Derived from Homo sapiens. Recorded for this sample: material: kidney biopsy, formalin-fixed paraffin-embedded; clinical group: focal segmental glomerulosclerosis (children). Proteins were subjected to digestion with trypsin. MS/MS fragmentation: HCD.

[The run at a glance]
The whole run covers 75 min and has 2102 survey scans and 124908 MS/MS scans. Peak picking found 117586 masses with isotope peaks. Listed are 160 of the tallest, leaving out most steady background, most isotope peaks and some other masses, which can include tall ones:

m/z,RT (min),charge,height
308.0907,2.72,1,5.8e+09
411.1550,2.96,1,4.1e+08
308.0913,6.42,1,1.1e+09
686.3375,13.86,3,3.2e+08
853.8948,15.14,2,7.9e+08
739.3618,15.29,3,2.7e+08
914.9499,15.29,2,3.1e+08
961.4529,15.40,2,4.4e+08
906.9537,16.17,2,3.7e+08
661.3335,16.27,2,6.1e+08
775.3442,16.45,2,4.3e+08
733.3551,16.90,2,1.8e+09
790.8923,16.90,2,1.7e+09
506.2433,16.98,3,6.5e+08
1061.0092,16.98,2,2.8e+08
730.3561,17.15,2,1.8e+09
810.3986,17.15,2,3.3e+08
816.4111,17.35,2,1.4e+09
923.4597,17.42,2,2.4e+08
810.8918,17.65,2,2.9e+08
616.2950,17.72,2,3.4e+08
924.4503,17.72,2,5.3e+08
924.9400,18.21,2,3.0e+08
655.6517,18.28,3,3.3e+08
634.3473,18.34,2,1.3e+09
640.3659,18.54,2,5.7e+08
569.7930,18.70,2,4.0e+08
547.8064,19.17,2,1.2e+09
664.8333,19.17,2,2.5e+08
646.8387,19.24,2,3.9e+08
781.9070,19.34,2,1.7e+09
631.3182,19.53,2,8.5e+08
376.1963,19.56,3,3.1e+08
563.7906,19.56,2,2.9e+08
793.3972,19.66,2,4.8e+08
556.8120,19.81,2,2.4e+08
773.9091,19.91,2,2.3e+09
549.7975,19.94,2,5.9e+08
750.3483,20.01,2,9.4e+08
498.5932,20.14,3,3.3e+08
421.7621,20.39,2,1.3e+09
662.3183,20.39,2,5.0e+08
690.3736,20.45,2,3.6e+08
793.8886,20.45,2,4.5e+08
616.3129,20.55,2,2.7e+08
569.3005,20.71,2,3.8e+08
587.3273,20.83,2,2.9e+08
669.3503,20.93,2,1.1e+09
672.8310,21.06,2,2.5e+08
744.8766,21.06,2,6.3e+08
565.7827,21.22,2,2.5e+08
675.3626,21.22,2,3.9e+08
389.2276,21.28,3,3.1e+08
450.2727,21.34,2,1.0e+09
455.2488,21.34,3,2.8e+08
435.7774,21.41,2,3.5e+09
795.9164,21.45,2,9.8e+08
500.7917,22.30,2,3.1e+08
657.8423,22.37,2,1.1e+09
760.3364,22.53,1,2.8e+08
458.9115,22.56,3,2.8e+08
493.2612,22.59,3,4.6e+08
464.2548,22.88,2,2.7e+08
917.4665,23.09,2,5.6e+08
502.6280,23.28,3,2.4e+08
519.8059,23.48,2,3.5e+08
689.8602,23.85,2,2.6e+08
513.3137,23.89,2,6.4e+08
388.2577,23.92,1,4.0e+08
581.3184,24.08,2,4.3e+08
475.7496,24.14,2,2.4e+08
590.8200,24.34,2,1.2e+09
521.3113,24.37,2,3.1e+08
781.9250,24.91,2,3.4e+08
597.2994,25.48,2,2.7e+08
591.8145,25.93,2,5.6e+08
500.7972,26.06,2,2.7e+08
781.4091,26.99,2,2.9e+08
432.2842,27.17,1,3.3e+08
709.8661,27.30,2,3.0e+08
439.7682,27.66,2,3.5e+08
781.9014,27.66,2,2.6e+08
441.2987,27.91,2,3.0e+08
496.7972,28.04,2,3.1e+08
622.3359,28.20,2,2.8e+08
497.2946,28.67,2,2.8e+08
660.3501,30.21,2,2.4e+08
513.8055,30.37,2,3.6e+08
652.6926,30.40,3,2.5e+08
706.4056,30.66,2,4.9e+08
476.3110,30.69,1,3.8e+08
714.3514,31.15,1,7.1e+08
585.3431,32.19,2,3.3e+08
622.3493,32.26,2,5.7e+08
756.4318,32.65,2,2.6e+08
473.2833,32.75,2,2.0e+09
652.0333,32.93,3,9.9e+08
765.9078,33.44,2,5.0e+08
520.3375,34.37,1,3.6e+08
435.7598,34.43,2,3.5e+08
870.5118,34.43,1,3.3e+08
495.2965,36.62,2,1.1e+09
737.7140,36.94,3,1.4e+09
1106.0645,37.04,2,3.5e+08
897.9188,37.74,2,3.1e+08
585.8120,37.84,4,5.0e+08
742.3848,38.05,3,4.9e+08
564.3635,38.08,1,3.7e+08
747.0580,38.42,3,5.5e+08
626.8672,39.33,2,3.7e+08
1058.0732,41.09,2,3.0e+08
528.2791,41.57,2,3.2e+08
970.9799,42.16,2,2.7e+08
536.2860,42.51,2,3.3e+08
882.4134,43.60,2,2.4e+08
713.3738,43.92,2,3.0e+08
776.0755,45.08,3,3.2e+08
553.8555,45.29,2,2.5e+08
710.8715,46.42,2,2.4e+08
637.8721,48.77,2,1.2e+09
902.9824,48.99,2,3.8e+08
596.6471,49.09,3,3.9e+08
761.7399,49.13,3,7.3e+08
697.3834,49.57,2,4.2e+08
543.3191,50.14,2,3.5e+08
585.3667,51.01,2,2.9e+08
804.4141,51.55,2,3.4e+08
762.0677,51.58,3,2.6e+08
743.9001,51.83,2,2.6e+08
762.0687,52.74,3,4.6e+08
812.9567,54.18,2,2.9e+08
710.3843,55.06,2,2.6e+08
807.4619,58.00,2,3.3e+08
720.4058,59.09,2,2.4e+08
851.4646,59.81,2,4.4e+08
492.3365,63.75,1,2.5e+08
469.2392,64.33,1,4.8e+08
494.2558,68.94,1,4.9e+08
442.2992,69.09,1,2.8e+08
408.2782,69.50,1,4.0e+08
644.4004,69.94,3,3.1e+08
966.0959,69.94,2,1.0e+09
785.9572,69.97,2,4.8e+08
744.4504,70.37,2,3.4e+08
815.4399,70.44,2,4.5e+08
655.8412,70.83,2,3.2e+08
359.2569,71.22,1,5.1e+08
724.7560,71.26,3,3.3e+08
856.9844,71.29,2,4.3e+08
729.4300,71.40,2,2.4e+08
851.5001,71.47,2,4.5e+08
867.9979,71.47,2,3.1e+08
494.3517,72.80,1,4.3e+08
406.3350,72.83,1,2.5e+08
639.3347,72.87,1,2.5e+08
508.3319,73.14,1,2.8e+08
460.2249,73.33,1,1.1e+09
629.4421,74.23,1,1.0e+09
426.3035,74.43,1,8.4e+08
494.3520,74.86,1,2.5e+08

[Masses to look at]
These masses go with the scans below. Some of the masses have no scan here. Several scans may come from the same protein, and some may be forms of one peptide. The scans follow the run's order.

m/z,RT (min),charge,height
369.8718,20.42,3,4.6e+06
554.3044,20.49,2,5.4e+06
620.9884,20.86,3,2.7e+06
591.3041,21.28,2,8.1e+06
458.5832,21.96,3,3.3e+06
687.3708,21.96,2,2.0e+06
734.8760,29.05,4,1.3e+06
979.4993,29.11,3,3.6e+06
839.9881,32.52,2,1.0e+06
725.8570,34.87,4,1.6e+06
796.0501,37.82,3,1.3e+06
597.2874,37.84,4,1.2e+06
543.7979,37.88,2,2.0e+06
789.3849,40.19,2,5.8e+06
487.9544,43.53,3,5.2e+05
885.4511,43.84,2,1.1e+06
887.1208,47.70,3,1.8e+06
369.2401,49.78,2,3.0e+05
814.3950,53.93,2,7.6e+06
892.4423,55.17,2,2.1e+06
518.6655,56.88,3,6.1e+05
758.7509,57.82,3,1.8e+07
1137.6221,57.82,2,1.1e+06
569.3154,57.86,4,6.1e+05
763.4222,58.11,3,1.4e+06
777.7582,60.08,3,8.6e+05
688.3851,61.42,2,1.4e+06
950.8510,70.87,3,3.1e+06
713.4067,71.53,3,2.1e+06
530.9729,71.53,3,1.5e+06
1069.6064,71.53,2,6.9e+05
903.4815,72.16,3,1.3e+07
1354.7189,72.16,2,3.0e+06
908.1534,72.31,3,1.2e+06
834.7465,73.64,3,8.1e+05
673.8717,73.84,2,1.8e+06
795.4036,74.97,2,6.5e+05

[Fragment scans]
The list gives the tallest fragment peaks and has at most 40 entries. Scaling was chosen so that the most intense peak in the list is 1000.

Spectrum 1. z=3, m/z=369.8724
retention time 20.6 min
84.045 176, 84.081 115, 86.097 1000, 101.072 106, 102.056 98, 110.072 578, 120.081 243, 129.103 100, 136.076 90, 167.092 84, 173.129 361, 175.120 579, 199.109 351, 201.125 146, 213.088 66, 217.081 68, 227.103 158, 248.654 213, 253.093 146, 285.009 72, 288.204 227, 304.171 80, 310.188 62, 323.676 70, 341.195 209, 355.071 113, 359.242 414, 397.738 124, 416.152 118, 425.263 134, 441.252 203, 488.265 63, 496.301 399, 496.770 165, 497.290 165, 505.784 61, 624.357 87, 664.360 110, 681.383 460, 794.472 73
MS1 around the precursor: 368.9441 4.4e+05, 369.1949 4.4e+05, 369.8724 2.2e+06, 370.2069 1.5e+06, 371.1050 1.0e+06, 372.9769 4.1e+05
Putative peptide: DTPLHVAAQR - 0.90
Peak assignments: 84.045 (imm Q-NH3); 86.097 (imm L/I); 101.072 (imm Q); 110.072 (imm H); 175.120 (y(1)); 199.109 (int TP); 217.081 (b(2)); 341.195 (y(6)++); 397.738 (y(7)++); 664.360 (y(6)-NH3); 681.383 (y(6)); 794.472 (y(7))

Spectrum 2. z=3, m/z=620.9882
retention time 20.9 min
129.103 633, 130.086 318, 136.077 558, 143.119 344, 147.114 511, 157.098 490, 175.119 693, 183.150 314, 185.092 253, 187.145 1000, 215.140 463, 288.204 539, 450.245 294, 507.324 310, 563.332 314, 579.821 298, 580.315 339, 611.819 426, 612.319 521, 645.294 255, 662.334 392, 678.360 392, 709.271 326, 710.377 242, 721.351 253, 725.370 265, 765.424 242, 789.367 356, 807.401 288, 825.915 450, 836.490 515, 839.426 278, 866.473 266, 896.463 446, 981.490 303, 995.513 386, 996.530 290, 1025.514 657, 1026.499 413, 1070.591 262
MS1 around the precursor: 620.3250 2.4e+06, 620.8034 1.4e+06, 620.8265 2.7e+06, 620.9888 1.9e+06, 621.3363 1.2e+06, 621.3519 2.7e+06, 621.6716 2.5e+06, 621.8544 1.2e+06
Putative peptide: LPPK[+14.0157]SEVSSDEDIQFR - 0.20; alternatively LPPKSE[+14.0157]VSSDEDIQFR - 0.05; alternatively LPPKSEVSSD[+14.0157]EDIQFR - 0.05; alternatively another sequence or form - 0.70
Peak assignments (first sequence): 175.119 (y(1)); 183.150 (a(2)); 450.245 (y(3)); 563.332 (y(4)); 678.360 (y(5)); 807.401 (y(6))

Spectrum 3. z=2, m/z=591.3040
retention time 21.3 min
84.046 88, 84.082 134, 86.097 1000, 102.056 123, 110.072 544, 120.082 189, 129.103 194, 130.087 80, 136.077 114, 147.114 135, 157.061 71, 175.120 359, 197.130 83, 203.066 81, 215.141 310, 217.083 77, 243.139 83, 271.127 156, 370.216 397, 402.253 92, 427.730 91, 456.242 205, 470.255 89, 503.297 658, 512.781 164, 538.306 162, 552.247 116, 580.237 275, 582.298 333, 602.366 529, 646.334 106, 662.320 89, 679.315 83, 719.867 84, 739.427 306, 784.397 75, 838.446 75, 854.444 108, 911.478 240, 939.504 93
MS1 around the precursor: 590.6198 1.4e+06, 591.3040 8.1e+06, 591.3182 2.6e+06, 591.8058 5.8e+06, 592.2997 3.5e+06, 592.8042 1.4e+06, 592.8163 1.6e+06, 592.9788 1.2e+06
Putative peptide: [+27.9949]-ELGDHVTNLR - 0.90
Peak assignments: 84.046 (imm E-H2O); 86.097 (imm L/I); 102.056 (imm E); 110.072 (imm H); 175.120 (y(1)); 243.139 (a(2)); 271.127 (b(2)); 370.216 (y(6)++); 402.253 (y(3)); 427.730 (y(7)++); 456.242 (y(8)++); 503.297 (y(4)); 512.781 (y(9)++); 552.247 (a(5)); 580.237 (b(5)); 582.298 (precursor-H2O++); 602.366 (y(5)); 679.315 (b(6)); 739.427 (y(6)); 854.444 (y(7)); 911.478 (y(8))

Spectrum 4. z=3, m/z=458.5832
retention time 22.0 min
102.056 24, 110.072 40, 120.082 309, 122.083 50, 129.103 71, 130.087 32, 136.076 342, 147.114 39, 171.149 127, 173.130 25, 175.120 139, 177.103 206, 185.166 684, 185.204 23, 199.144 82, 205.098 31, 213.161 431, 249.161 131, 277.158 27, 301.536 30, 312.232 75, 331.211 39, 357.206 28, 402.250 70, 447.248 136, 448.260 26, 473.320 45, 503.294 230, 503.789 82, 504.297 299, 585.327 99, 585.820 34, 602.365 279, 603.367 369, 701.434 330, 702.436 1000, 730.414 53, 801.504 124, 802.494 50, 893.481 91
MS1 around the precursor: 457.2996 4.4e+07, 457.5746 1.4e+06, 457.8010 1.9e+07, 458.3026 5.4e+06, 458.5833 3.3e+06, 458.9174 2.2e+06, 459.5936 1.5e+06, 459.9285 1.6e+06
Putative peptide: GFYIYQEGVK[+14.0157]R - 0.85; alternatively another sequence or form - 0.15
Peak assignments: 102.056 (imm E); 120.082 (imm F); 136.076 (imm Y); 175.120 (y(1)); 177.103 (a(2)); 205.098 (b(2)); 357.206 (y(6)-NH3++); 447.248 (y(7)++); 473.320 (y(4)); 503.789 (y(8)++); 585.327 (y(9)++); 602.365 (y(5)); 893.481 (y(7))

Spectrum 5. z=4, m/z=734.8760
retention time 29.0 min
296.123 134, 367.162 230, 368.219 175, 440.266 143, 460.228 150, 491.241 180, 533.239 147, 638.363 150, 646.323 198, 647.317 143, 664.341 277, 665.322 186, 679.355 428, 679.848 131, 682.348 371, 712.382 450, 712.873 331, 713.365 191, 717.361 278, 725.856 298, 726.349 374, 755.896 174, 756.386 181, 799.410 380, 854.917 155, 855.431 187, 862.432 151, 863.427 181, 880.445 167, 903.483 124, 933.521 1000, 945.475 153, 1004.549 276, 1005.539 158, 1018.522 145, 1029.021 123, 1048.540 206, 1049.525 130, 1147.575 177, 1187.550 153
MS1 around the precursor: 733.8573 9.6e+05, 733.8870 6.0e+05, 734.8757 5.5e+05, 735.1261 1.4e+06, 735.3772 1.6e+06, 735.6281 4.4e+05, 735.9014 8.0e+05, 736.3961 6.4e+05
Putative peptide: EPSAPSIPTPAYQSSPAGGHAPTPPTPAPR - 0.90
Peak assignments: 296.123 (b(3)-H2O); 367.162 (b(4)-H2O); 368.219 (y(7)++); 440.266 (y(4)); 491.241 (int PAGGHA); 638.363 (y(6)); 664.341 (b(7)-H2O); 682.348 (b(7)); 712.382 (y(15)++); 755.896 (y(16)++); 799.410 (y(17)++); 854.917 (y(18)-NH3++); 862.432 (b(9)-H2O); 863.427 (y(18)++); 880.445 (b(9)); 933.521 (y(9)); 1004.549 (y(10)); 1029.021 (y(21)++); 1048.540 (b(11))

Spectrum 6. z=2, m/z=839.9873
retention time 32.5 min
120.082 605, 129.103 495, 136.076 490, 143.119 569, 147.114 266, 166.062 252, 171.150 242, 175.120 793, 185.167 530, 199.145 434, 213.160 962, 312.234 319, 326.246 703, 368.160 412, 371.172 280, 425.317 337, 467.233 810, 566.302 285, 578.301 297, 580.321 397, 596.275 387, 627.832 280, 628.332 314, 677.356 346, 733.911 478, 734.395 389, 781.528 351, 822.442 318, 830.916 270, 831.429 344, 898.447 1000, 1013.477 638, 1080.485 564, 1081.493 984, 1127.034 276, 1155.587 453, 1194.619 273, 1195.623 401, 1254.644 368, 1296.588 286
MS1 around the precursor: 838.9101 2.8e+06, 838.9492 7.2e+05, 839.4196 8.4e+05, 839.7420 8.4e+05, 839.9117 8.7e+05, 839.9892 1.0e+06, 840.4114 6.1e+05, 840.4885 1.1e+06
Putative peptide: VIIVVK[+14.0157]DGPGFYTTR - 0.90
Peak assignments: 120.082 (imm F); 136.076 (imm Y); 171.150 (int VV-CO); 175.120 (y(1)); 185.167 (a(2)); 199.145 (int VV); 213.160 (b(2)); 326.246 (b(3)); 425.317 (b(4)); 578.301 (y(10)++); 627.832 (y(11)++); 628.332 (y(11)++ isotope); 677.356 (y(12)++); 733.911 (y(13)++); 781.528 (b(7)); 898.447 (y(8)); 1013.477 (y(9)); 1155.587 (y(10)); 1254.644 (y(11))

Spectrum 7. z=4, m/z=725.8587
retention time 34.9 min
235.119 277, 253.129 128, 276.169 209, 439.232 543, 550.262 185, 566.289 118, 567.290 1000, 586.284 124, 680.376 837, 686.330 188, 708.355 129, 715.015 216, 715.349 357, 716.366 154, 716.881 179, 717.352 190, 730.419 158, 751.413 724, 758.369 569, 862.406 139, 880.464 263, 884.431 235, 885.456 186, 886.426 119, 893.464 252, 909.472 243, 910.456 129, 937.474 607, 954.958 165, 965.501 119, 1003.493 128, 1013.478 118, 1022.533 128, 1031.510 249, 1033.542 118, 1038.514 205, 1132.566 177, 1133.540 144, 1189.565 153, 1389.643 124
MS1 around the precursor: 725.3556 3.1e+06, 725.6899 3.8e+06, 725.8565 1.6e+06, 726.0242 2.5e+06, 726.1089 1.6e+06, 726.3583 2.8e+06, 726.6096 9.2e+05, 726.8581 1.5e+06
Putative peptide: LATDKNDPHLC[+57.0215]DFIETHYLNEQVK - 0.60; alternatively another sequence or form - 0.40
Peak assignments: 566.289 (y(9)++); 715.015 (y(17)+++); 715.349 (y(17)+++ isotope); 730.419 (y(6)); 758.369 (b(7)); 893.464 (y(7)); 954.958 (y(15)++); 1133.540 (b(19)-H2O++)

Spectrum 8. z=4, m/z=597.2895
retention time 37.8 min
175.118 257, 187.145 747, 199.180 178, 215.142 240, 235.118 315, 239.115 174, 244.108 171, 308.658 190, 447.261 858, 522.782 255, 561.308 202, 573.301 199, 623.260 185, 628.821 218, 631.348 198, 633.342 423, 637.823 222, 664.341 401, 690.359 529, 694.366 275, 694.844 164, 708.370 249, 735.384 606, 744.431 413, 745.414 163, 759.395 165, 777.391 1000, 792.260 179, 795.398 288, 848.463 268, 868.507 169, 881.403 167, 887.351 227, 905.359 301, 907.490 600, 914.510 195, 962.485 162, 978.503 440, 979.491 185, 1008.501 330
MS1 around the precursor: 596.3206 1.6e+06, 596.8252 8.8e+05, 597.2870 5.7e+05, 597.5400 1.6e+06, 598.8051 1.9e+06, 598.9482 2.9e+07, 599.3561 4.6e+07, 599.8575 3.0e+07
Putative peptide: NDPHLC[+57.0215]DFIETHYLNE[+14.0157]QVK - 0.30; alternatively NDPHLC[+57.0215]DFIETHYLNEQVK[+14.0157] - 0.10; alternatively another sequence or form - 0.60
Peak assignments (first sequence): 522.782 (y(8)++); 573.301 (y(9)++); 623.260 (int PHLC[+57.0215]D); 628.821 (y(10)-H2O++); 631.348 (y(5)); 637.823 (y(10)++); 694.366 (y(11)++); 744.431 (y(6)); 759.395 (y(12)-NH3++); 907.490 (y(7))

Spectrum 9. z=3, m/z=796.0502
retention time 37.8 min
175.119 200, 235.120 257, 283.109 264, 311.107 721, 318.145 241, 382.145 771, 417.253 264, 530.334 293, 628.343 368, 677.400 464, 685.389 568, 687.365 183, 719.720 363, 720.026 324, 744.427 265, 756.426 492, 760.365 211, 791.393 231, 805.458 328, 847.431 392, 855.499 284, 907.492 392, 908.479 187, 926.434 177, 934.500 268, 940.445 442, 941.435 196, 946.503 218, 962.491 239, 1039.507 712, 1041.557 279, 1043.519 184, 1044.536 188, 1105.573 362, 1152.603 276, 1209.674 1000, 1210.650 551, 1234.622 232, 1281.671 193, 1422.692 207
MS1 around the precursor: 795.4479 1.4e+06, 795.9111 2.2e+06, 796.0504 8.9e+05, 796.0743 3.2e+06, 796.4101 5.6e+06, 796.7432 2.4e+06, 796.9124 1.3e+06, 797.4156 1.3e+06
Putative peptide: NDPHLC[+57.0215]DFIETHYLNE[+14.0157]QVK - 0.30; alternatively NDPHLC[+57.0215]DFIETHYLNEQVK[+14.0157] - 0.10; alternatively another sequence or form - 0.60
Peak assignments (first sequence): 744.427 (y(6)); 907.492 (y(7)); 1044.536 (y(8))

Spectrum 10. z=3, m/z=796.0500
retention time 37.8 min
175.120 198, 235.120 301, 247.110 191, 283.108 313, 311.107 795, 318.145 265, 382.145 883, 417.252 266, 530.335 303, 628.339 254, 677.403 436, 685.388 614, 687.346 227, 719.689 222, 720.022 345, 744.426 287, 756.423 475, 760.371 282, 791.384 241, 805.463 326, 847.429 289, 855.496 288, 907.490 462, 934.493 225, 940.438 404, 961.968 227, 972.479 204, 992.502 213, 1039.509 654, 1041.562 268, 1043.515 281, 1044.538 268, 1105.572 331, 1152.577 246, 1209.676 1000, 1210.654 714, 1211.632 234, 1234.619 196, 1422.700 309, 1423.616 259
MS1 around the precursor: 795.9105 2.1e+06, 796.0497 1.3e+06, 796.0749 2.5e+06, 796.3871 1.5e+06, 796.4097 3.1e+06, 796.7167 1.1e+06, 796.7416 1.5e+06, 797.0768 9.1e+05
Putative peptide: NDPHLC[+57.0215]DFIETHYLNE[+14.0157]QVK - 0.30; alternatively NDPHLC[+57.0215]DFIETHYLNEQVK[+14.0157] - 0.10; alternatively another sequence or form - 0.60
Peak assignments (first sequence): 719.689 (y(17)+++); 720.022 (y(17)+++ isotope); 744.426 (y(6)); 907.490 (y(7)); 961.968 (y(15)++); 1044.538 (y(8))

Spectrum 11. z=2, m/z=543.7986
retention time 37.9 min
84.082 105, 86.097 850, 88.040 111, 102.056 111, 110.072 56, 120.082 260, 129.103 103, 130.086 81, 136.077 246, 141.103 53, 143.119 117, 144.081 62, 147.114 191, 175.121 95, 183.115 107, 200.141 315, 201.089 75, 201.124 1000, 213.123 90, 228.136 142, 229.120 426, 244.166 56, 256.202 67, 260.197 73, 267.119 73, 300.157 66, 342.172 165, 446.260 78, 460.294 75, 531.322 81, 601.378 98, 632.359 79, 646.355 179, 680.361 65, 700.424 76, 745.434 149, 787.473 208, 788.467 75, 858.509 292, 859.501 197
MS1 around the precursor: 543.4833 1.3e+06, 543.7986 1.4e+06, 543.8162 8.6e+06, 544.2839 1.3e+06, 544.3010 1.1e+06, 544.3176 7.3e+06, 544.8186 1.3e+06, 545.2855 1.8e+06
Putative peptide: [+27.9949]-IAEVDASVVR - 0.85; alternatively another sequence or form - 0.15
Peak assignments: 86.097 (imm L/I); 88.040 (imm D); 102.056 (imm E); 175.121 (y(1)); 213.123 (b(2)); 300.157 (int AEV); 342.172 (b(3)); 460.294 (y(4)); 531.322 (y(5)); 646.355 (y(6)); 745.434 (y(7))

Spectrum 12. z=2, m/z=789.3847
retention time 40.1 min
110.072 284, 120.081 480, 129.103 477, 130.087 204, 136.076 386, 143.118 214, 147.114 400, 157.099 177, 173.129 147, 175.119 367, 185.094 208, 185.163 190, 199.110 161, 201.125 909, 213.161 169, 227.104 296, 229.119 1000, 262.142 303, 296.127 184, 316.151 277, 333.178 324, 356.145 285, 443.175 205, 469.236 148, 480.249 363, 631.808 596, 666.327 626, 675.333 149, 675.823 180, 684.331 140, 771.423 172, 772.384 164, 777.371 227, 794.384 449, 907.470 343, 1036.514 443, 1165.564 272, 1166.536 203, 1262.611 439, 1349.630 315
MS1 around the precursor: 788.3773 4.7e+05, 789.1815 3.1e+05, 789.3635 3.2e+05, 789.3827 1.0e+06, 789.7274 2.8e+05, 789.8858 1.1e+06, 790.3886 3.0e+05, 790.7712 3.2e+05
Putative peptide: VESPEEIQWFADK - 0.99
Peak assignments: 120.081 (imm F); 129.103 (y(1)-H2O); 130.087 (y(1)-NH3); 147.114 (y(1)); 157.099 (int SP-CO); 185.094 (int SP); 199.110 (int PE-CO); 201.125 (a(2)); 227.104 (int PE); 229.119 (b(2)); 262.142 (y(2)); 316.151 (b(3)); 333.178 (y(3)); 356.145 (int PEE); 480.249 (y(4)); 631.808 (y(10)++); 666.327 (y(5)); 794.384 (y(6)); 907.470 (y(7)); 1036.514 (y(8)); 1165.564 (y(9)); 1262.611 (y(10))

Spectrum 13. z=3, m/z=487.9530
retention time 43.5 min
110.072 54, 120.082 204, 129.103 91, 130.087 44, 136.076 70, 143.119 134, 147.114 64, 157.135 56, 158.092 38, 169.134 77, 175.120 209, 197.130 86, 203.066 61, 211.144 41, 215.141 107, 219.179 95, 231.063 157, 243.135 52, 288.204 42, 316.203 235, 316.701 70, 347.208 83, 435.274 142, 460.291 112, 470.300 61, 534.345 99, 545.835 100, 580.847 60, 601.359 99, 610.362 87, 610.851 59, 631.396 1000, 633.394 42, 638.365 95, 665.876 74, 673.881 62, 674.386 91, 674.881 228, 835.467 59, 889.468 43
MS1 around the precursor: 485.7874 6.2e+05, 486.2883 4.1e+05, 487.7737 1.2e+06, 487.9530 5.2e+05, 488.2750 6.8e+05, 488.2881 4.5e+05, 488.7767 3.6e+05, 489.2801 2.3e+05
Putative peptide: IEEIK[+14.0157]DFLLTAR - 0.80; alternatively another sequence or form - 0.20
Peak assignments: 120.082 (imm F); 158.092 (y(1)-NH3); 175.120 (y(1)); 215.141 (a(2)); 243.135 (b(2)); 347.208 (y(3)); 460.291 (y(4)); 545.835 (y(9)++); 601.359 (y(10)-H2O++); 610.362 (y(10)++); 665.876 (y(11)-H2O++); 674.881 (y(11)++); 835.467 (y(7)); 889.468 (b(7))

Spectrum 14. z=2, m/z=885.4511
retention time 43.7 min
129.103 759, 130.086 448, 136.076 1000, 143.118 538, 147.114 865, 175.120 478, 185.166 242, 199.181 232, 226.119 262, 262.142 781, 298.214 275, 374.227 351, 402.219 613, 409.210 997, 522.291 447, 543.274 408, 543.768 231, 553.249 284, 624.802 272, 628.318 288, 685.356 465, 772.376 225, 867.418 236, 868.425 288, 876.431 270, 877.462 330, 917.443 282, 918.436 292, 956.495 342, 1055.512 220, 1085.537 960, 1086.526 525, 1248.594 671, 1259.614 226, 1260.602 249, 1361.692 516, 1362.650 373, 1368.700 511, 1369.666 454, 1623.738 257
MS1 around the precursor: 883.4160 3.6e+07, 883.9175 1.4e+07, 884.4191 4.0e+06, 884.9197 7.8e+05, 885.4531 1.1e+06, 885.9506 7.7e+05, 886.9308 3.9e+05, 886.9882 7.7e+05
Putative peptide: K[+14.0157]MGAPESGLAEYLFDK - 0.90
Peak assignments: 129.103 (y(1)-H2O); 130.086 (y(1)-NH3); 136.076 (imm Y); 147.114 (y(1)); 226.119 (int GAP); 262.142 (y(2)); 374.227 (a(4)); 402.219 (b(4)); 409.210 (y(3)); 522.291 (y(4)); 543.274 (b(11)++); 624.802 (b(12)++); 628.318 (b(6)); 685.356 (y(5)); 772.376 (b(8)); 867.418 (y(7)-H2O); 868.425 (b(9)-NH3); 876.431 (precursor-H2O++); 956.495 (b(10)); 1085.537 (b(11)); 1248.594 (b(12)); 1361.692 (b(13)); 1368.700 (y(12))

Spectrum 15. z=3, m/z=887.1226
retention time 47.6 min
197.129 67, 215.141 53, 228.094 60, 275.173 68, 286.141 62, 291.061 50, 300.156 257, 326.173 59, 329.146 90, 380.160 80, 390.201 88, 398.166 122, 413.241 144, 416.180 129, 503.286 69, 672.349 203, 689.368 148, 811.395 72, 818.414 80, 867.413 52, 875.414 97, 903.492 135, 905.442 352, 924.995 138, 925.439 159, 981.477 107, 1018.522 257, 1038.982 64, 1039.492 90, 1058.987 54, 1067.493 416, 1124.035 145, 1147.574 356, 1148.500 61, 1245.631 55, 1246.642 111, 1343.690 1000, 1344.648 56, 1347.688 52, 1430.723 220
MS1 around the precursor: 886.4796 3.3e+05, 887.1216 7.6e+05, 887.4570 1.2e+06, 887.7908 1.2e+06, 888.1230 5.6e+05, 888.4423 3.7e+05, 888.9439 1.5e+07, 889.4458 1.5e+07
Putative peptide: AVELLGDIVQNC[+57.0215]SLEDSQIEK[+14.0157]ER - 0.20; alternatively AVELLGDIVQNC[+57.0215]SLEDSQIE[+14.0157]KER - 0.05; alternatively AVELLGDIVQNC[+57.0215]SLEDSQIEKE[+14.0157]R - 0.05; alternatively another sequence or form - 0.70
Peak assignments (first sequence): 286.141 (int LGD); 300.156 (b(3)); 413.241 (b(4)); 875.414 (y(14)++); 903.492 (y(7)); 981.477 (y(16)++); 1018.522 (y(8)); 1038.982 (y(17)++); 1039.492 (y(17)++ isotope); 1058.987 (y(18)-NH3++); 1067.493 (y(18)++); 1124.035 (y(19)++); 1147.574 (y(9)); 1347.688 (y(11))

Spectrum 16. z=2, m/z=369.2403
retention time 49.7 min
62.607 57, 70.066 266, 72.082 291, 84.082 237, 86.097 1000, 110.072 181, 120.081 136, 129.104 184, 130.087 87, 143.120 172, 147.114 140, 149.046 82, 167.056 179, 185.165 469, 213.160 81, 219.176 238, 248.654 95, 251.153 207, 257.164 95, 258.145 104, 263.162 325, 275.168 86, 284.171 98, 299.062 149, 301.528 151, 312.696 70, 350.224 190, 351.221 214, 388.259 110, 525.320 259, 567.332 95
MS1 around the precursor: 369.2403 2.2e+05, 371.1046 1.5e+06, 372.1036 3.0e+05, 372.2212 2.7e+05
Putative peptide: VIPPGVR - 0.40; alternatively another sequence or form - 0.60
Peak assignments: 70.066 (imm P); 72.082 (imm V); 86.097 (imm L/I); 185.165 (a(2)); 213.160 (b(2)); 257.164 (y(2)-NH3); 263.162 (y(5)++); 525.320 (y(5))

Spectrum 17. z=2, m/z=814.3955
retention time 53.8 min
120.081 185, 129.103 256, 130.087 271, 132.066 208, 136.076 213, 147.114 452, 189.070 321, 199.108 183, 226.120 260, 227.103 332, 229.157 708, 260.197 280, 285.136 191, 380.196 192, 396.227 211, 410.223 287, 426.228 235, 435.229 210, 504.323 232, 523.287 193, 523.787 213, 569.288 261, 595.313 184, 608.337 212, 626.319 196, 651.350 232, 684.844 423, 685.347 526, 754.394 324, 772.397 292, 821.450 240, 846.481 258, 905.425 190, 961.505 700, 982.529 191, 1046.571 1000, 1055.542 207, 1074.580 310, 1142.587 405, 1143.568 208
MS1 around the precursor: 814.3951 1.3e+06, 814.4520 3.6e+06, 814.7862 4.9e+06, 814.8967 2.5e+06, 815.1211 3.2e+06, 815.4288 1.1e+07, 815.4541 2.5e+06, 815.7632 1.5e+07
Putative peptide: MGAPESGLAEYLFDK - 0.90
Peak assignments: 120.081 (imm F); 129.103 (y(1)-H2O); 130.087 (y(1)-NH3); 136.076 (imm Y); 147.114 (y(1)); 189.070 (b(2)); 226.120 (int GAP); 684.844 (y(12)++); 685.347 (y(5)); 1055.542 (y(9)); 1142.587 (y(10))
Likely also present: HFVTISSPLATQIPQAVGAAYAAK (3+, m/z 814.45): 285.136 (b(2)); 523.287 (y(5)); 651.350 (y(7)); 772.397 (b(7)); 821.450 (y(9)); 1046.571 (y(11))

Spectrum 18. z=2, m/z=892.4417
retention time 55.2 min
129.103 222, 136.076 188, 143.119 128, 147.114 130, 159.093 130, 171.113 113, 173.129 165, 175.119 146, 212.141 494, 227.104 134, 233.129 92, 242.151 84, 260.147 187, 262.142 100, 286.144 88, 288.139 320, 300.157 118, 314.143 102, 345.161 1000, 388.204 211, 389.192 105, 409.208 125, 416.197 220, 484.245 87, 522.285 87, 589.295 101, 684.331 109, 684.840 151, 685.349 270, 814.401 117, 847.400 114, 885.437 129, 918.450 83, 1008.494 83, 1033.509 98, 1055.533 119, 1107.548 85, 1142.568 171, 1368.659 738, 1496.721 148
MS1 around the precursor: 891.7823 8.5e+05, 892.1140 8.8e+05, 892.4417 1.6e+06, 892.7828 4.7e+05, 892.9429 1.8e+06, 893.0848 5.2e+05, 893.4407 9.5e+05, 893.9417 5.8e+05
Relative to scan 14, the neutral mass is about 13.98 Da heavier. Shared peaks include scan 14's y(1), y(2), y(3), y(4) and y(5). Shifted by that mass: that scan's b(4) to 416.197.
Putative peptide: K[+27.9949]MGAPESGLAEYLFDK - 0.90
Peak assignments: 129.103 (a(1)); 136.076 (imm Y); 143.119 (int GL-CO); 147.114 (y(1)); 171.113 (int GL); 227.104 (int PE); 242.151 (int GLA); 260.147 (a(2)); 262.142 (y(2)); 288.139 (b(2)); 345.161 (b(3)); 388.204 (a(4)); 409.208 (y(3)); 416.197 (b(4)); 522.285 (y(4)); 684.840 (y(12)++); 685.349 (y(5)); 814.401 (y(6)); 885.437 (y(7)); 1055.533 (y(9)); 1142.568 (y(10)); 1368.659 (y(12)); 1496.721 (y(14))

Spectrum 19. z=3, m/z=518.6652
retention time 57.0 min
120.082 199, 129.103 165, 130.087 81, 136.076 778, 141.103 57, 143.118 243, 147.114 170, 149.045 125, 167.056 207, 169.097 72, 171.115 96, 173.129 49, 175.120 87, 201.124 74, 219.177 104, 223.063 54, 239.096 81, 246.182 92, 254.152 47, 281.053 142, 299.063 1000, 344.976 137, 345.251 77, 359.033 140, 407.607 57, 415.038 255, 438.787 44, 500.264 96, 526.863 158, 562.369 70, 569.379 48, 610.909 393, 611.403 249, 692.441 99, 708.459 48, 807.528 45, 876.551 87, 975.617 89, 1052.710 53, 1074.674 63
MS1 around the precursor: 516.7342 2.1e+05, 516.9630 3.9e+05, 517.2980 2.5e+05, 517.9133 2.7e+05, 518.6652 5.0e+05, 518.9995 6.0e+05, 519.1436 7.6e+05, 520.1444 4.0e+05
Putative peptide: unidentified

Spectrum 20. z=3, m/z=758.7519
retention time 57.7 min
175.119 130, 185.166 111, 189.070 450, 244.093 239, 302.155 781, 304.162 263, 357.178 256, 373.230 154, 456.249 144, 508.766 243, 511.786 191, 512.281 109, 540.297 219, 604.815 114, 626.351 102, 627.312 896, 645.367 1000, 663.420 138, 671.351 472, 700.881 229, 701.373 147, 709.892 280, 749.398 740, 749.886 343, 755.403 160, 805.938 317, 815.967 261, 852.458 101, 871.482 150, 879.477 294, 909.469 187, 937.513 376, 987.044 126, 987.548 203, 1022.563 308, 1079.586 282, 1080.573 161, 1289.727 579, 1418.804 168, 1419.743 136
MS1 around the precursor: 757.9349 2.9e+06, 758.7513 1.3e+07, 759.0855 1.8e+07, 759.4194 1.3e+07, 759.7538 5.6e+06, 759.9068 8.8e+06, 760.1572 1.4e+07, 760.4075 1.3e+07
Putative peptide: MGLVDQLVEPLGPGLKPPEER - 0.99
Peak assignments: 175.119 (y(1)); 189.070 (b(2)); 244.093 (int DQ); 302.155 (b(3)); 304.162 (y(2)); 357.178 (int DQL); 456.249 (int LVDQ); 511.786 (y(9)++); 540.297 (y(10)++); 627.312 (y(5)); 645.367 (y(12)++); 700.881 (y(13)-H2O++); 701.373 (y(13)-NH3++); 709.892 (y(13)++); 755.403 (y(6)); 815.967 (y(15)++); 871.482 (y(16)-NH3++); 937.513 (y(17)++); 987.044 (y(18)++); 987.548 (y(18)++ isotope); 1022.563 (y(9)); 1079.586 (y(10)); 1289.727 (y(12))

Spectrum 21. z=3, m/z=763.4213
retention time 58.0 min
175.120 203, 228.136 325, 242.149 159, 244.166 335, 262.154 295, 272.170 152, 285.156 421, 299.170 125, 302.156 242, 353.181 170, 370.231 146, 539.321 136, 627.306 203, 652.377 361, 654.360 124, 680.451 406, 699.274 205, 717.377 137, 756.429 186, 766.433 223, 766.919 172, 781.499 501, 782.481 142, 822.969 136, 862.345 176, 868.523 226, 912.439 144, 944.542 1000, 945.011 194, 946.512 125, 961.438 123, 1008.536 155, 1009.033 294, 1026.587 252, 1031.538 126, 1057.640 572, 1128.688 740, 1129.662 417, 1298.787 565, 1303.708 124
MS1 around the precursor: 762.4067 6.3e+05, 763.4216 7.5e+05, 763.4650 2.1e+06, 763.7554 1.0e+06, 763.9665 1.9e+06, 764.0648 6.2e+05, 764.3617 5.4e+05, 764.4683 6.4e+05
Putative peptide: MGLVDQLVEPLGPGLK[+14.0157]PPEER - 0.35; alternatively another sequence or form - 0.65
Peak assignments: 175.120 (y(1)); 302.156 (b(3)); 627.306 (y(5)); 652.377 (y(12)++); 766.433 (y(14)++); 822.969 (y(15)++)

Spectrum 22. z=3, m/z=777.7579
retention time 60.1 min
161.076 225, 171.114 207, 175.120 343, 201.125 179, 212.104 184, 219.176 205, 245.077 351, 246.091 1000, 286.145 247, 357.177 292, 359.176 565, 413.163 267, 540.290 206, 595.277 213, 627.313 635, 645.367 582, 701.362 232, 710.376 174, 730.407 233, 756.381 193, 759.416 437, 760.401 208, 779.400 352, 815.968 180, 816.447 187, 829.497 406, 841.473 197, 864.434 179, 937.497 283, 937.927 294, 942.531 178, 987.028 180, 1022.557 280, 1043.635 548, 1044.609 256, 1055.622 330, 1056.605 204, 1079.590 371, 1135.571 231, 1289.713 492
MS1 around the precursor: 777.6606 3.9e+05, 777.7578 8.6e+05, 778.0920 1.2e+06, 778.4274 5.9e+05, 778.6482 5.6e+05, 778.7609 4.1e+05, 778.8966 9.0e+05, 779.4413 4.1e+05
Against scan 20, the neutral mass is about 57.02 Da heavier. The peaks in common include that scan's y(9), y(10), y(10)++, y(12), y(12)++, y(15)++, y(17)++ and y(18)++. Moved by the same mass: that scan's b(2) to 246.091, b(3) to 359.176.
Putative peptide: [+57.0215]-MGLVDQLVEPLGPGLKPPEER - 0.65; alternatively M[+57.0215]GLVDQLVEPLGPGLKPPEER - 0.05; alternatively another sequence or form - 0.30
Peak assignments (first sequence): 161.076 (a(1)); 171.114 (int GL); 175.120 (y(1)); 212.104 (int GPG); 246.091 (b(2)); 357.177 (int DQL); 359.176 (b(3)); 540.290 (y(10)++); 627.313 (y(5)); 645.367 (y(12)++); 701.362 (y(13)-NH3++); 759.416 (y(14)++); 815.968 (y(15)++); 937.497 (y(17)++); 987.028 (y(18)++); 1022.557 (y(9)); 1079.590 (y(10)); 1289.713 (y(12))

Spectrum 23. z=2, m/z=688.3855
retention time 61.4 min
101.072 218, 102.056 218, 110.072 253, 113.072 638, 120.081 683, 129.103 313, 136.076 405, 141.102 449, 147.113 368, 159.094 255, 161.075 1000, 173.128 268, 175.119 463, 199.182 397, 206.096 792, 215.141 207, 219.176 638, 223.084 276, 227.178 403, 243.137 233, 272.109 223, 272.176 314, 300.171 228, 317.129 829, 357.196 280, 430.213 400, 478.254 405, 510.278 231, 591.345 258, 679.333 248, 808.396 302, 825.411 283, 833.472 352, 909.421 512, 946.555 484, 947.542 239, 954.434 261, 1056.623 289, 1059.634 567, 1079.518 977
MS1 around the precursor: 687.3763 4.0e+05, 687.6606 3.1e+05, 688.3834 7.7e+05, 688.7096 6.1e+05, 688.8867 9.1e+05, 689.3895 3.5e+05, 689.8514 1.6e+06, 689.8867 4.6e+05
Putative peptide: [+57.0215]-MQLLEIITTEK - 0.65; alternatively M[+57.0215]QLLEIITTEK - 0.10; alternatively another sequence or form - 0.25
Peak assignments (first sequence): 101.072 (imm Q); 102.056 (imm E); 129.103 (y(1)-H2O); 147.113 (y(1)); 161.075 (a(1)); 317.129 (b(2)); 430.213 (b(3)); 478.254 (y(4)); 591.345 (y(5)); 833.472 (y(7)); 946.555 (y(8)); 1059.634 (y(9))

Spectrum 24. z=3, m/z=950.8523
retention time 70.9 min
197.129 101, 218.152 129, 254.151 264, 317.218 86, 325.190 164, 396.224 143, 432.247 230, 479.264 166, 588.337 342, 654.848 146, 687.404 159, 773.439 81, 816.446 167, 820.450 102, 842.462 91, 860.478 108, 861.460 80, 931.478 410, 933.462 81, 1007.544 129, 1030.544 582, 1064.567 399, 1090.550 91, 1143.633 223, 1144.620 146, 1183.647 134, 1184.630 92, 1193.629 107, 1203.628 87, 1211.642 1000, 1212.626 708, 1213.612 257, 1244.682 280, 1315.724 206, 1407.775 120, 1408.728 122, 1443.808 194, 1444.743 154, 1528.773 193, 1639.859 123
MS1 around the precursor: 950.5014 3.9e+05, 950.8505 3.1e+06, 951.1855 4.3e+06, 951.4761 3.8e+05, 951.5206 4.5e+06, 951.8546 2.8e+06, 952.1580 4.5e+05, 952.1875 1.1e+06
Putative peptide: K[+14.0157]LDSLTTSFGFPVGAATLVDEVGVDVAK - 0.65; alternatively KLD[+14.0157]SLTTSFGFPVGAATLVDEVGVDVAK - 0.20; alternatively another sequence or form - 0.15
Peak assignments (first sequence): 197.129 (int PV); 218.152 (y(2)); 254.151 (int PVG); 317.218 (y(3)); 325.190 (int PVGA); 396.224 (int PVGAA); 432.247 (y(4)); 588.337 (y(6)); 654.848 (b(12)++); 687.404 (y(7)); 773.439 (b(7)); 816.446 (y(8)); 820.450 (y(17)++); 842.462 (b(8)-H2O); 860.478 (b(8)); 931.478 (y(9)); 1007.544 (b(9)); 1030.544 (y(10)); 1064.567 (b(10)); 1143.633 (y(11)); 1183.647 (a(11)); 1193.629 (b(11)-H2O); 1211.642 (b(11)); 1244.682 (y(12)); 1315.724 (y(13)); 1407.775 (b(13))

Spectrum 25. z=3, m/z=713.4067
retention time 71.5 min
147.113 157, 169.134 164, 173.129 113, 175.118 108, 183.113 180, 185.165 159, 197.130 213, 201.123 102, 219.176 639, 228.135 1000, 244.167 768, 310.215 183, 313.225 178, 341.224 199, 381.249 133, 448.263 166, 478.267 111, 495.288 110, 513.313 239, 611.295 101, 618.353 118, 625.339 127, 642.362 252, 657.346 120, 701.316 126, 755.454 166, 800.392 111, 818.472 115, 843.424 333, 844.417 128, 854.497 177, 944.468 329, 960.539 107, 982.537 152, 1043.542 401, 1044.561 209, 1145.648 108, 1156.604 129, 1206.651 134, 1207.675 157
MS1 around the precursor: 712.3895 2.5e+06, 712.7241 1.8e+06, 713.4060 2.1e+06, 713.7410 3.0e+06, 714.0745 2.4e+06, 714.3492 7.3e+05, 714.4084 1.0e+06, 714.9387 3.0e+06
Putative peptide: GAVIPVLANFIVTGEEQGVPK - 0.90
Peak assignments: 147.113 (y(1)); 169.134 (int PV-CO); 173.129 (int VT-CO); 183.113 (int VT-H2O); 197.130 (int PV); 201.123 (int VT); 228.135 (b(3)); 244.167 (y(2)); 310.215 (int VIP); 313.225 (a(4)); 341.224 (b(4)); 381.249 (int AVIP); 642.362 (int PVLANF); 657.346 (y(6)); 818.472 (b(9)-NH3); 843.424 (y(8)); 944.468 (y(9)); 1043.542 (y(10)); 1156.604 (y(11))

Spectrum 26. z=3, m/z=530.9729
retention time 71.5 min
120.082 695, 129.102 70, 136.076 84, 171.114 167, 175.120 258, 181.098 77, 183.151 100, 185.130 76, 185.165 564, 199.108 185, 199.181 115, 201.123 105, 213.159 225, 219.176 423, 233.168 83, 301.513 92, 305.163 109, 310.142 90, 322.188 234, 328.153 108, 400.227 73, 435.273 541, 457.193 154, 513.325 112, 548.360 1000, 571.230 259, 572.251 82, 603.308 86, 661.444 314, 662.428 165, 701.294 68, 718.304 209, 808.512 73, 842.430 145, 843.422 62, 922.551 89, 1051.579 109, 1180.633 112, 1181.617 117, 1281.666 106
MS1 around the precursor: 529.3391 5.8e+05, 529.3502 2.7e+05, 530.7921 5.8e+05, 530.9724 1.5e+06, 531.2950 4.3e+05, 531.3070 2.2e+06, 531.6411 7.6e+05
Putative peptide: VLPTEENFLLLFR - 0.99
Peak assignments: 120.082 (imm F); 171.114 (int PT-CO); 175.120 (y(1)); 181.098 (int PT-H2O); 185.165 (a(2)); 199.108 (int PT); 213.159 (b(2)); 305.163 (y(2)-NH3); 310.142 (int PTE-H2O); 322.188 (y(2)); 328.153 (int PTE); 435.273 (y(3)); 457.193 (int PTEE); 548.360 (y(4)); 661.444 (y(5)); 718.304 (int PTEENF); 808.512 (y(6)); 922.551 (y(7)); 1051.579 (y(8)); 1180.633 (y(9)); 1281.666 (y(10))

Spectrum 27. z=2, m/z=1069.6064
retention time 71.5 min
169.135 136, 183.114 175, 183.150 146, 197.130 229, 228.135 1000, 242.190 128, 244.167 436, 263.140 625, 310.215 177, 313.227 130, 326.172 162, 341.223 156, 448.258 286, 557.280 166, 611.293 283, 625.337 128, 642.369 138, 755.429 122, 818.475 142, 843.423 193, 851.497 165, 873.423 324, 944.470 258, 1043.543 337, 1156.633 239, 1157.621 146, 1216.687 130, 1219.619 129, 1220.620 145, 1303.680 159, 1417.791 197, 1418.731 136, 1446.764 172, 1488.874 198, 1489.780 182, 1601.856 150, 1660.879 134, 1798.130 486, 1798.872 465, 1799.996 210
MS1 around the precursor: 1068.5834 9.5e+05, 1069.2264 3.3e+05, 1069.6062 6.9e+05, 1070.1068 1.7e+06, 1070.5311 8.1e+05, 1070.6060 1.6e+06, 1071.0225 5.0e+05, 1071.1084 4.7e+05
The same neutral mass as scan 25, at another charge and at about the same time. Shared peaks include that scan's b(3), b(4), y(2), y(8), y(9) and y(10).
Putative peptide: GAVIPVLANFIVTGEEQGVPK - 0.90
Peak assignments: 228.135 (b(3)); 244.167 (y(2)); 310.215 (int VIP); 313.227 (a(4)); 341.223 (b(4)); 818.475 (b(9)-NH3); 843.423 (y(8)); 944.470 (y(9)); 1043.543 (y(10)); 1156.633 (y(11)); 1303.680 (y(12)); 1601.856 (y(15))

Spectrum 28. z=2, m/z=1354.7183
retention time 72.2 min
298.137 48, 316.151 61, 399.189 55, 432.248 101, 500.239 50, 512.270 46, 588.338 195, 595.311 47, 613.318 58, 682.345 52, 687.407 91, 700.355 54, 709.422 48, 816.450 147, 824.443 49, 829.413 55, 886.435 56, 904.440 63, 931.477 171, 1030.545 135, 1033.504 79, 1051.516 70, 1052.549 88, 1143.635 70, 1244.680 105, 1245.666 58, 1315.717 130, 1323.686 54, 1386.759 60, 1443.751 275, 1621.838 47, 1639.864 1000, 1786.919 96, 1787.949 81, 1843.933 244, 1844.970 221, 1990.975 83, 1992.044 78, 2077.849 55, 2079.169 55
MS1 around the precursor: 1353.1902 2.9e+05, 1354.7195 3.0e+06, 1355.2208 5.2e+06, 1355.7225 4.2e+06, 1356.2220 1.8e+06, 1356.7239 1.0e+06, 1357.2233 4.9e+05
Putative peptide: LDSLTTSFGFPVGAATLVDEVGVDVAK - 0.99
Peak assignments: 316.151 (b(3)); 432.248 (y(4)); 512.270 (b(5)-H2O); 588.338 (y(6)); 613.318 (b(6)-H2O); 687.407 (y(7)); 700.355 (b(7)-H2O); 816.450 (y(8)); 904.440 (b(9)-H2O); 931.477 (y(9)); 1030.545 (y(10)); 1051.516 (b(10)-H2O); 1143.635 (y(11)); 1244.680 (y(12)); 1315.717 (y(13)); 1386.759 (y(14))

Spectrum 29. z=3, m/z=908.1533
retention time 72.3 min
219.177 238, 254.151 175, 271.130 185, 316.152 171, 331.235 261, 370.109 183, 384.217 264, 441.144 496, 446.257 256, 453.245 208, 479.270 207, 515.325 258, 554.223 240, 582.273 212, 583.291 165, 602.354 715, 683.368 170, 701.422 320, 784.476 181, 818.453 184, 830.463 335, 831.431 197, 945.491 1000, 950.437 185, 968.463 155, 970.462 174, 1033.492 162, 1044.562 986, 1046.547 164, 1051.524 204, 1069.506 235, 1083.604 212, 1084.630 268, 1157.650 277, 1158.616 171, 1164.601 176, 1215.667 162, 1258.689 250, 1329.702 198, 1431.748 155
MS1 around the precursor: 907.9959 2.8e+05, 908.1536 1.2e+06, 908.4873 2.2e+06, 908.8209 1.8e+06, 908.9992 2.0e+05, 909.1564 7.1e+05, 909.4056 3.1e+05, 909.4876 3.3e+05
Putative peptide: not identified

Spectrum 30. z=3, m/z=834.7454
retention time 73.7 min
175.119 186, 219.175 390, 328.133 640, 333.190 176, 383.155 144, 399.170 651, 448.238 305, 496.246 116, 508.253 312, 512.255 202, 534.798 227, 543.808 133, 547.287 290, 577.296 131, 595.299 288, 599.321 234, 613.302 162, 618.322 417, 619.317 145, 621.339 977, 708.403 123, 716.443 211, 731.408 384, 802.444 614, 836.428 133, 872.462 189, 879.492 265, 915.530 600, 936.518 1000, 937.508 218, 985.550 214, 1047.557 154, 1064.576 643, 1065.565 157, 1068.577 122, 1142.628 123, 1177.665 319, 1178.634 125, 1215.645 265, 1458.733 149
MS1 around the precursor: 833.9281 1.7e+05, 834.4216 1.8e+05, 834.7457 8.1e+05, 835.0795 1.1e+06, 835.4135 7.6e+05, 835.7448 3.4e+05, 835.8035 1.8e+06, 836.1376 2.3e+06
Putative peptide: C[+39.9949]LAALTEC[+57.0215]AASGDGNILALAVDASR - 0.70; alternatively another sequence or form - 0.30
Peak assignments: 175.119 (y(1)); 328.133 (b(3)); 333.190 (y(3)); 399.170 (b(4)); 512.255 (b(5)); 547.287 (y(5)); 613.302 (b(6)); 618.322 (y(6)); 731.408 (y(7)); 802.444 (y(8)); 915.530 (y(9))

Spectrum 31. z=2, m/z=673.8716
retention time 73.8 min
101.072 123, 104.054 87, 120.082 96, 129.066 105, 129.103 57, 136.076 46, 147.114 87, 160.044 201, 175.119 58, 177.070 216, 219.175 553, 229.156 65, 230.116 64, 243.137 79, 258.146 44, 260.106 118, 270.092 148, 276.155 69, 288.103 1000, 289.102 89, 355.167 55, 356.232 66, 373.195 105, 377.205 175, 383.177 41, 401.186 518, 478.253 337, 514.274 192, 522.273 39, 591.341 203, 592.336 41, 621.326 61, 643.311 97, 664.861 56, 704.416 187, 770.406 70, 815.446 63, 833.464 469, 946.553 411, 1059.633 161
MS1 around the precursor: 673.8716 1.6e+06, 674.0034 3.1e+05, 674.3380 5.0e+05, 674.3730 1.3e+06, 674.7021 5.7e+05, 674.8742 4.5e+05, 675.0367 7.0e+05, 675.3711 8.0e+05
Putative peptide: [+27.9949]-MQLLEIITTEK - 0.85; alternatively another sequence or form - 0.15
Peak assignments: 101.072 (imm Q); 104.054 (imm M); 129.103 (y(1)-H2O); 147.114 (y(1)); 160.044 (b(1)); 243.137 (int LE); 258.146 (y(2)-H2O); 260.106 (a(2)); 270.092 (b(2)-H2O); 276.155 (y(2)); 288.103 (b(2)); 373.195 (a(3)); 377.205 (y(3)); 383.177 (b(3)-H2O); 401.186 (b(3)); 478.253 (y(4)); 514.274 (b(4)); 591.341 (y(5)); 643.311 (b(5)); 664.861 (precursor-H2O++); 704.416 (y(6)); 815.446 (y(7)-H2O); 833.464 (y(7)); 946.553 (y(8)); 1059.633 (y(9))

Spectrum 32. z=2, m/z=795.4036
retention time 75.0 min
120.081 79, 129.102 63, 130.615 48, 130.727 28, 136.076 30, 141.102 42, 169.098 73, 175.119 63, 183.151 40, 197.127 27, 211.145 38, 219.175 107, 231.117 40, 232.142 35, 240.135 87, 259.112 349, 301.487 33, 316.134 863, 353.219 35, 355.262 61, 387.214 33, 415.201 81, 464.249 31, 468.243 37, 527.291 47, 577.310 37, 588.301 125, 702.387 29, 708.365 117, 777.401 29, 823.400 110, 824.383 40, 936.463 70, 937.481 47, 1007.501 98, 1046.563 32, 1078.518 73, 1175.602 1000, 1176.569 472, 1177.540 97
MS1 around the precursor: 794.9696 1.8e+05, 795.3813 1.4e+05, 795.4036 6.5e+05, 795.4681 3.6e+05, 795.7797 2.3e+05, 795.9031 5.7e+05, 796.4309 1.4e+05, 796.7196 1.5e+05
Putative peptide: [+27.9949]-MVGVPAALDMMLTGR - 0.85; alternatively another sequence or form - 0.15
Peak assignments: 141.102 (int PA-CO); 169.098 (int PA); 175.119 (y(1)); 197.127 (int VP); 231.117 (a(2)); 232.142 (y(2)); 240.135 (int PAA); 259.112 (b(2)); 316.134 (b(3)); 353.219 (int VGVP); 415.201 (b(4)); 468.243 (int PAALD); 577.310 (y(5)); 588.301 (y(11)++); 708.365 (y(6)); 936.463 (y(8)); 1007.501 (y(9)); 1175.602 (y(11))

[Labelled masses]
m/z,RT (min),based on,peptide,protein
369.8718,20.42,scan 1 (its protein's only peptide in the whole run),DTPLHVAAQR,ASB18 (rests on one peptide)
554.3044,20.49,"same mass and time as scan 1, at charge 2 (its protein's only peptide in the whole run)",DTPLHVAAQR,ASB18 (rests on one peptide)
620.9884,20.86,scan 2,LPPK[+14.0157]SEVSSDEDIQFR (only a guess),"HADHA, if the peptide is right"
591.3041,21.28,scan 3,[+27.9949]-ELGDHVTNLR,FTH1
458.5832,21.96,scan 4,GFYIYQEGVK[+14.0157]R,HADHA
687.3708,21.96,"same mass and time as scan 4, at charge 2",GFYIYQEGVK[+14.0157]R,HADHA
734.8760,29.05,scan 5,EPSAPSIPTPAYQSSPAGGHAPTPPTPAPR,PDCD6IP
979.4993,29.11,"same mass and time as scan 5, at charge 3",EPSAPSIPTPAYQSSPAGGHAPTPPTPAPR,PDCD6IP
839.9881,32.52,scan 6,VIIVVK[+14.0157]DGPGFYTTR,HADHA
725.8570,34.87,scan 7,LATDKNDPHLC[+57.0215]DFIETHYLNEQVK (uncertain),"FTH1, if the peptide is right"
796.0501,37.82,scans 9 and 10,NDPHLC[+57.0215]DFIETHYLNE[+14.0157]QVK (only a guess),"FTH1, if the peptide is right"
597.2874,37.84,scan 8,NDPHLC[+57.0215]DFIETHYLNE[+14.0157]QVK (only a guess),"FTH1, if the peptide is right"
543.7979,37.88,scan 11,[+27.9949]-IAEVDASVVR,UQCRC1
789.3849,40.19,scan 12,VESPEEIQWFADK,CLYBL
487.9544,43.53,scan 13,IEEIK[+14.0157]DFLLTAR (uncertain),"RPL38, if the peptide is right"
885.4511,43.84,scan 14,K[+14.0157]MGAPESGLAEYLFDK,FTH1
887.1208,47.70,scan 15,AVELLGDIVQNC[+57.0215]SLEDSQIEK[+14.0157]ER (only a guess),"UQCRC1, if the peptide is right"
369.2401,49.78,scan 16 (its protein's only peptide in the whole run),VIPPGVR (only a guess),"VIRMA, if the peptide is right (rests on one peptide)"
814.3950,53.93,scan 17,MGAPESGLAEYLFDK,FTH1
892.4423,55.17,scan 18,K[+27.9949]MGAPESGLAEYLFDK,FTH1
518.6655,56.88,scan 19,unknown,-
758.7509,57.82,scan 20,MGLVDQLVEPLGPGLKPPEER,HADHA
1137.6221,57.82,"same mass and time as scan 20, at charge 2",MGLVDQLVEPLGPGLKPPEER,HADHA
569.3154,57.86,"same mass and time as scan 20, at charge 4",MGLVDQLVEPLGPGLKPPEER,HADHA
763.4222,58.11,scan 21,MGLVDQLVEPLGPGLK[+14.0157]PPEER (only a guess),"HADHA, if the peptide is right"
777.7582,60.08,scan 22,[+57.0215]-MGLVDQLVEPLGPGLKPPEER (uncertain),"HADHA, if the peptide is right"
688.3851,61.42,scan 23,[+57.0215]-MQLLEIITTEK (uncertain),"HADHA, if the peptide is right"
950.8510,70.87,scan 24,K[+14.0157]LDSLTTSFGFPVGAATLVDEVGVDVAK (site uncertain),HADHA
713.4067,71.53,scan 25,GAVIPVLANFIVTGEEQGVPK,MMUT
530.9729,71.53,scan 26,VLPTEENFLLLFR,CALB1
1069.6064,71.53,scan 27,GAVIPVLANFIVTGEEQGVPK,MMUT
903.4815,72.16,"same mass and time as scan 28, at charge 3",LDSLTTSFGFPVGAATLVDEVGVDVAK,HADHA
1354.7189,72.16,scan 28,LDSLTTSFGFPVGAATLVDEVGVDVAK,HADHA
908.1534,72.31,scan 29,unknown,-
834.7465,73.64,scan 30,C[+39.9949]LAALTEC[+57.0215]AASGDGNILALAVDASR (uncertain),"MMUT, if the peptide is right"
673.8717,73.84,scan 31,[+27.9949]-MQLLEIITTEK,HADHA
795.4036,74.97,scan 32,[+27.9949]-MVGVPAALDMMLTGR,HADHA

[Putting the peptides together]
- Scans 3, 14, 17 and 18: 3 peptides of Ferritin heavy chain (FTH1, P02794). These scans cover residues 148-173 of its 183 residues. Scans 7, 8, 9 and 10 may belong here too.
- Scans 4, 6, 20, 24, 28, 31 and 32: 7 peptides of Trifunctional enzyme subunit alpha, mitochondrial (HADHA, P40939). These scans cover residues 191-205, 215-235, 506-516, 535-549, 570-597 and 635-645 of its 763 residues. Scans 2, 21, 22 and 23 may belong here too.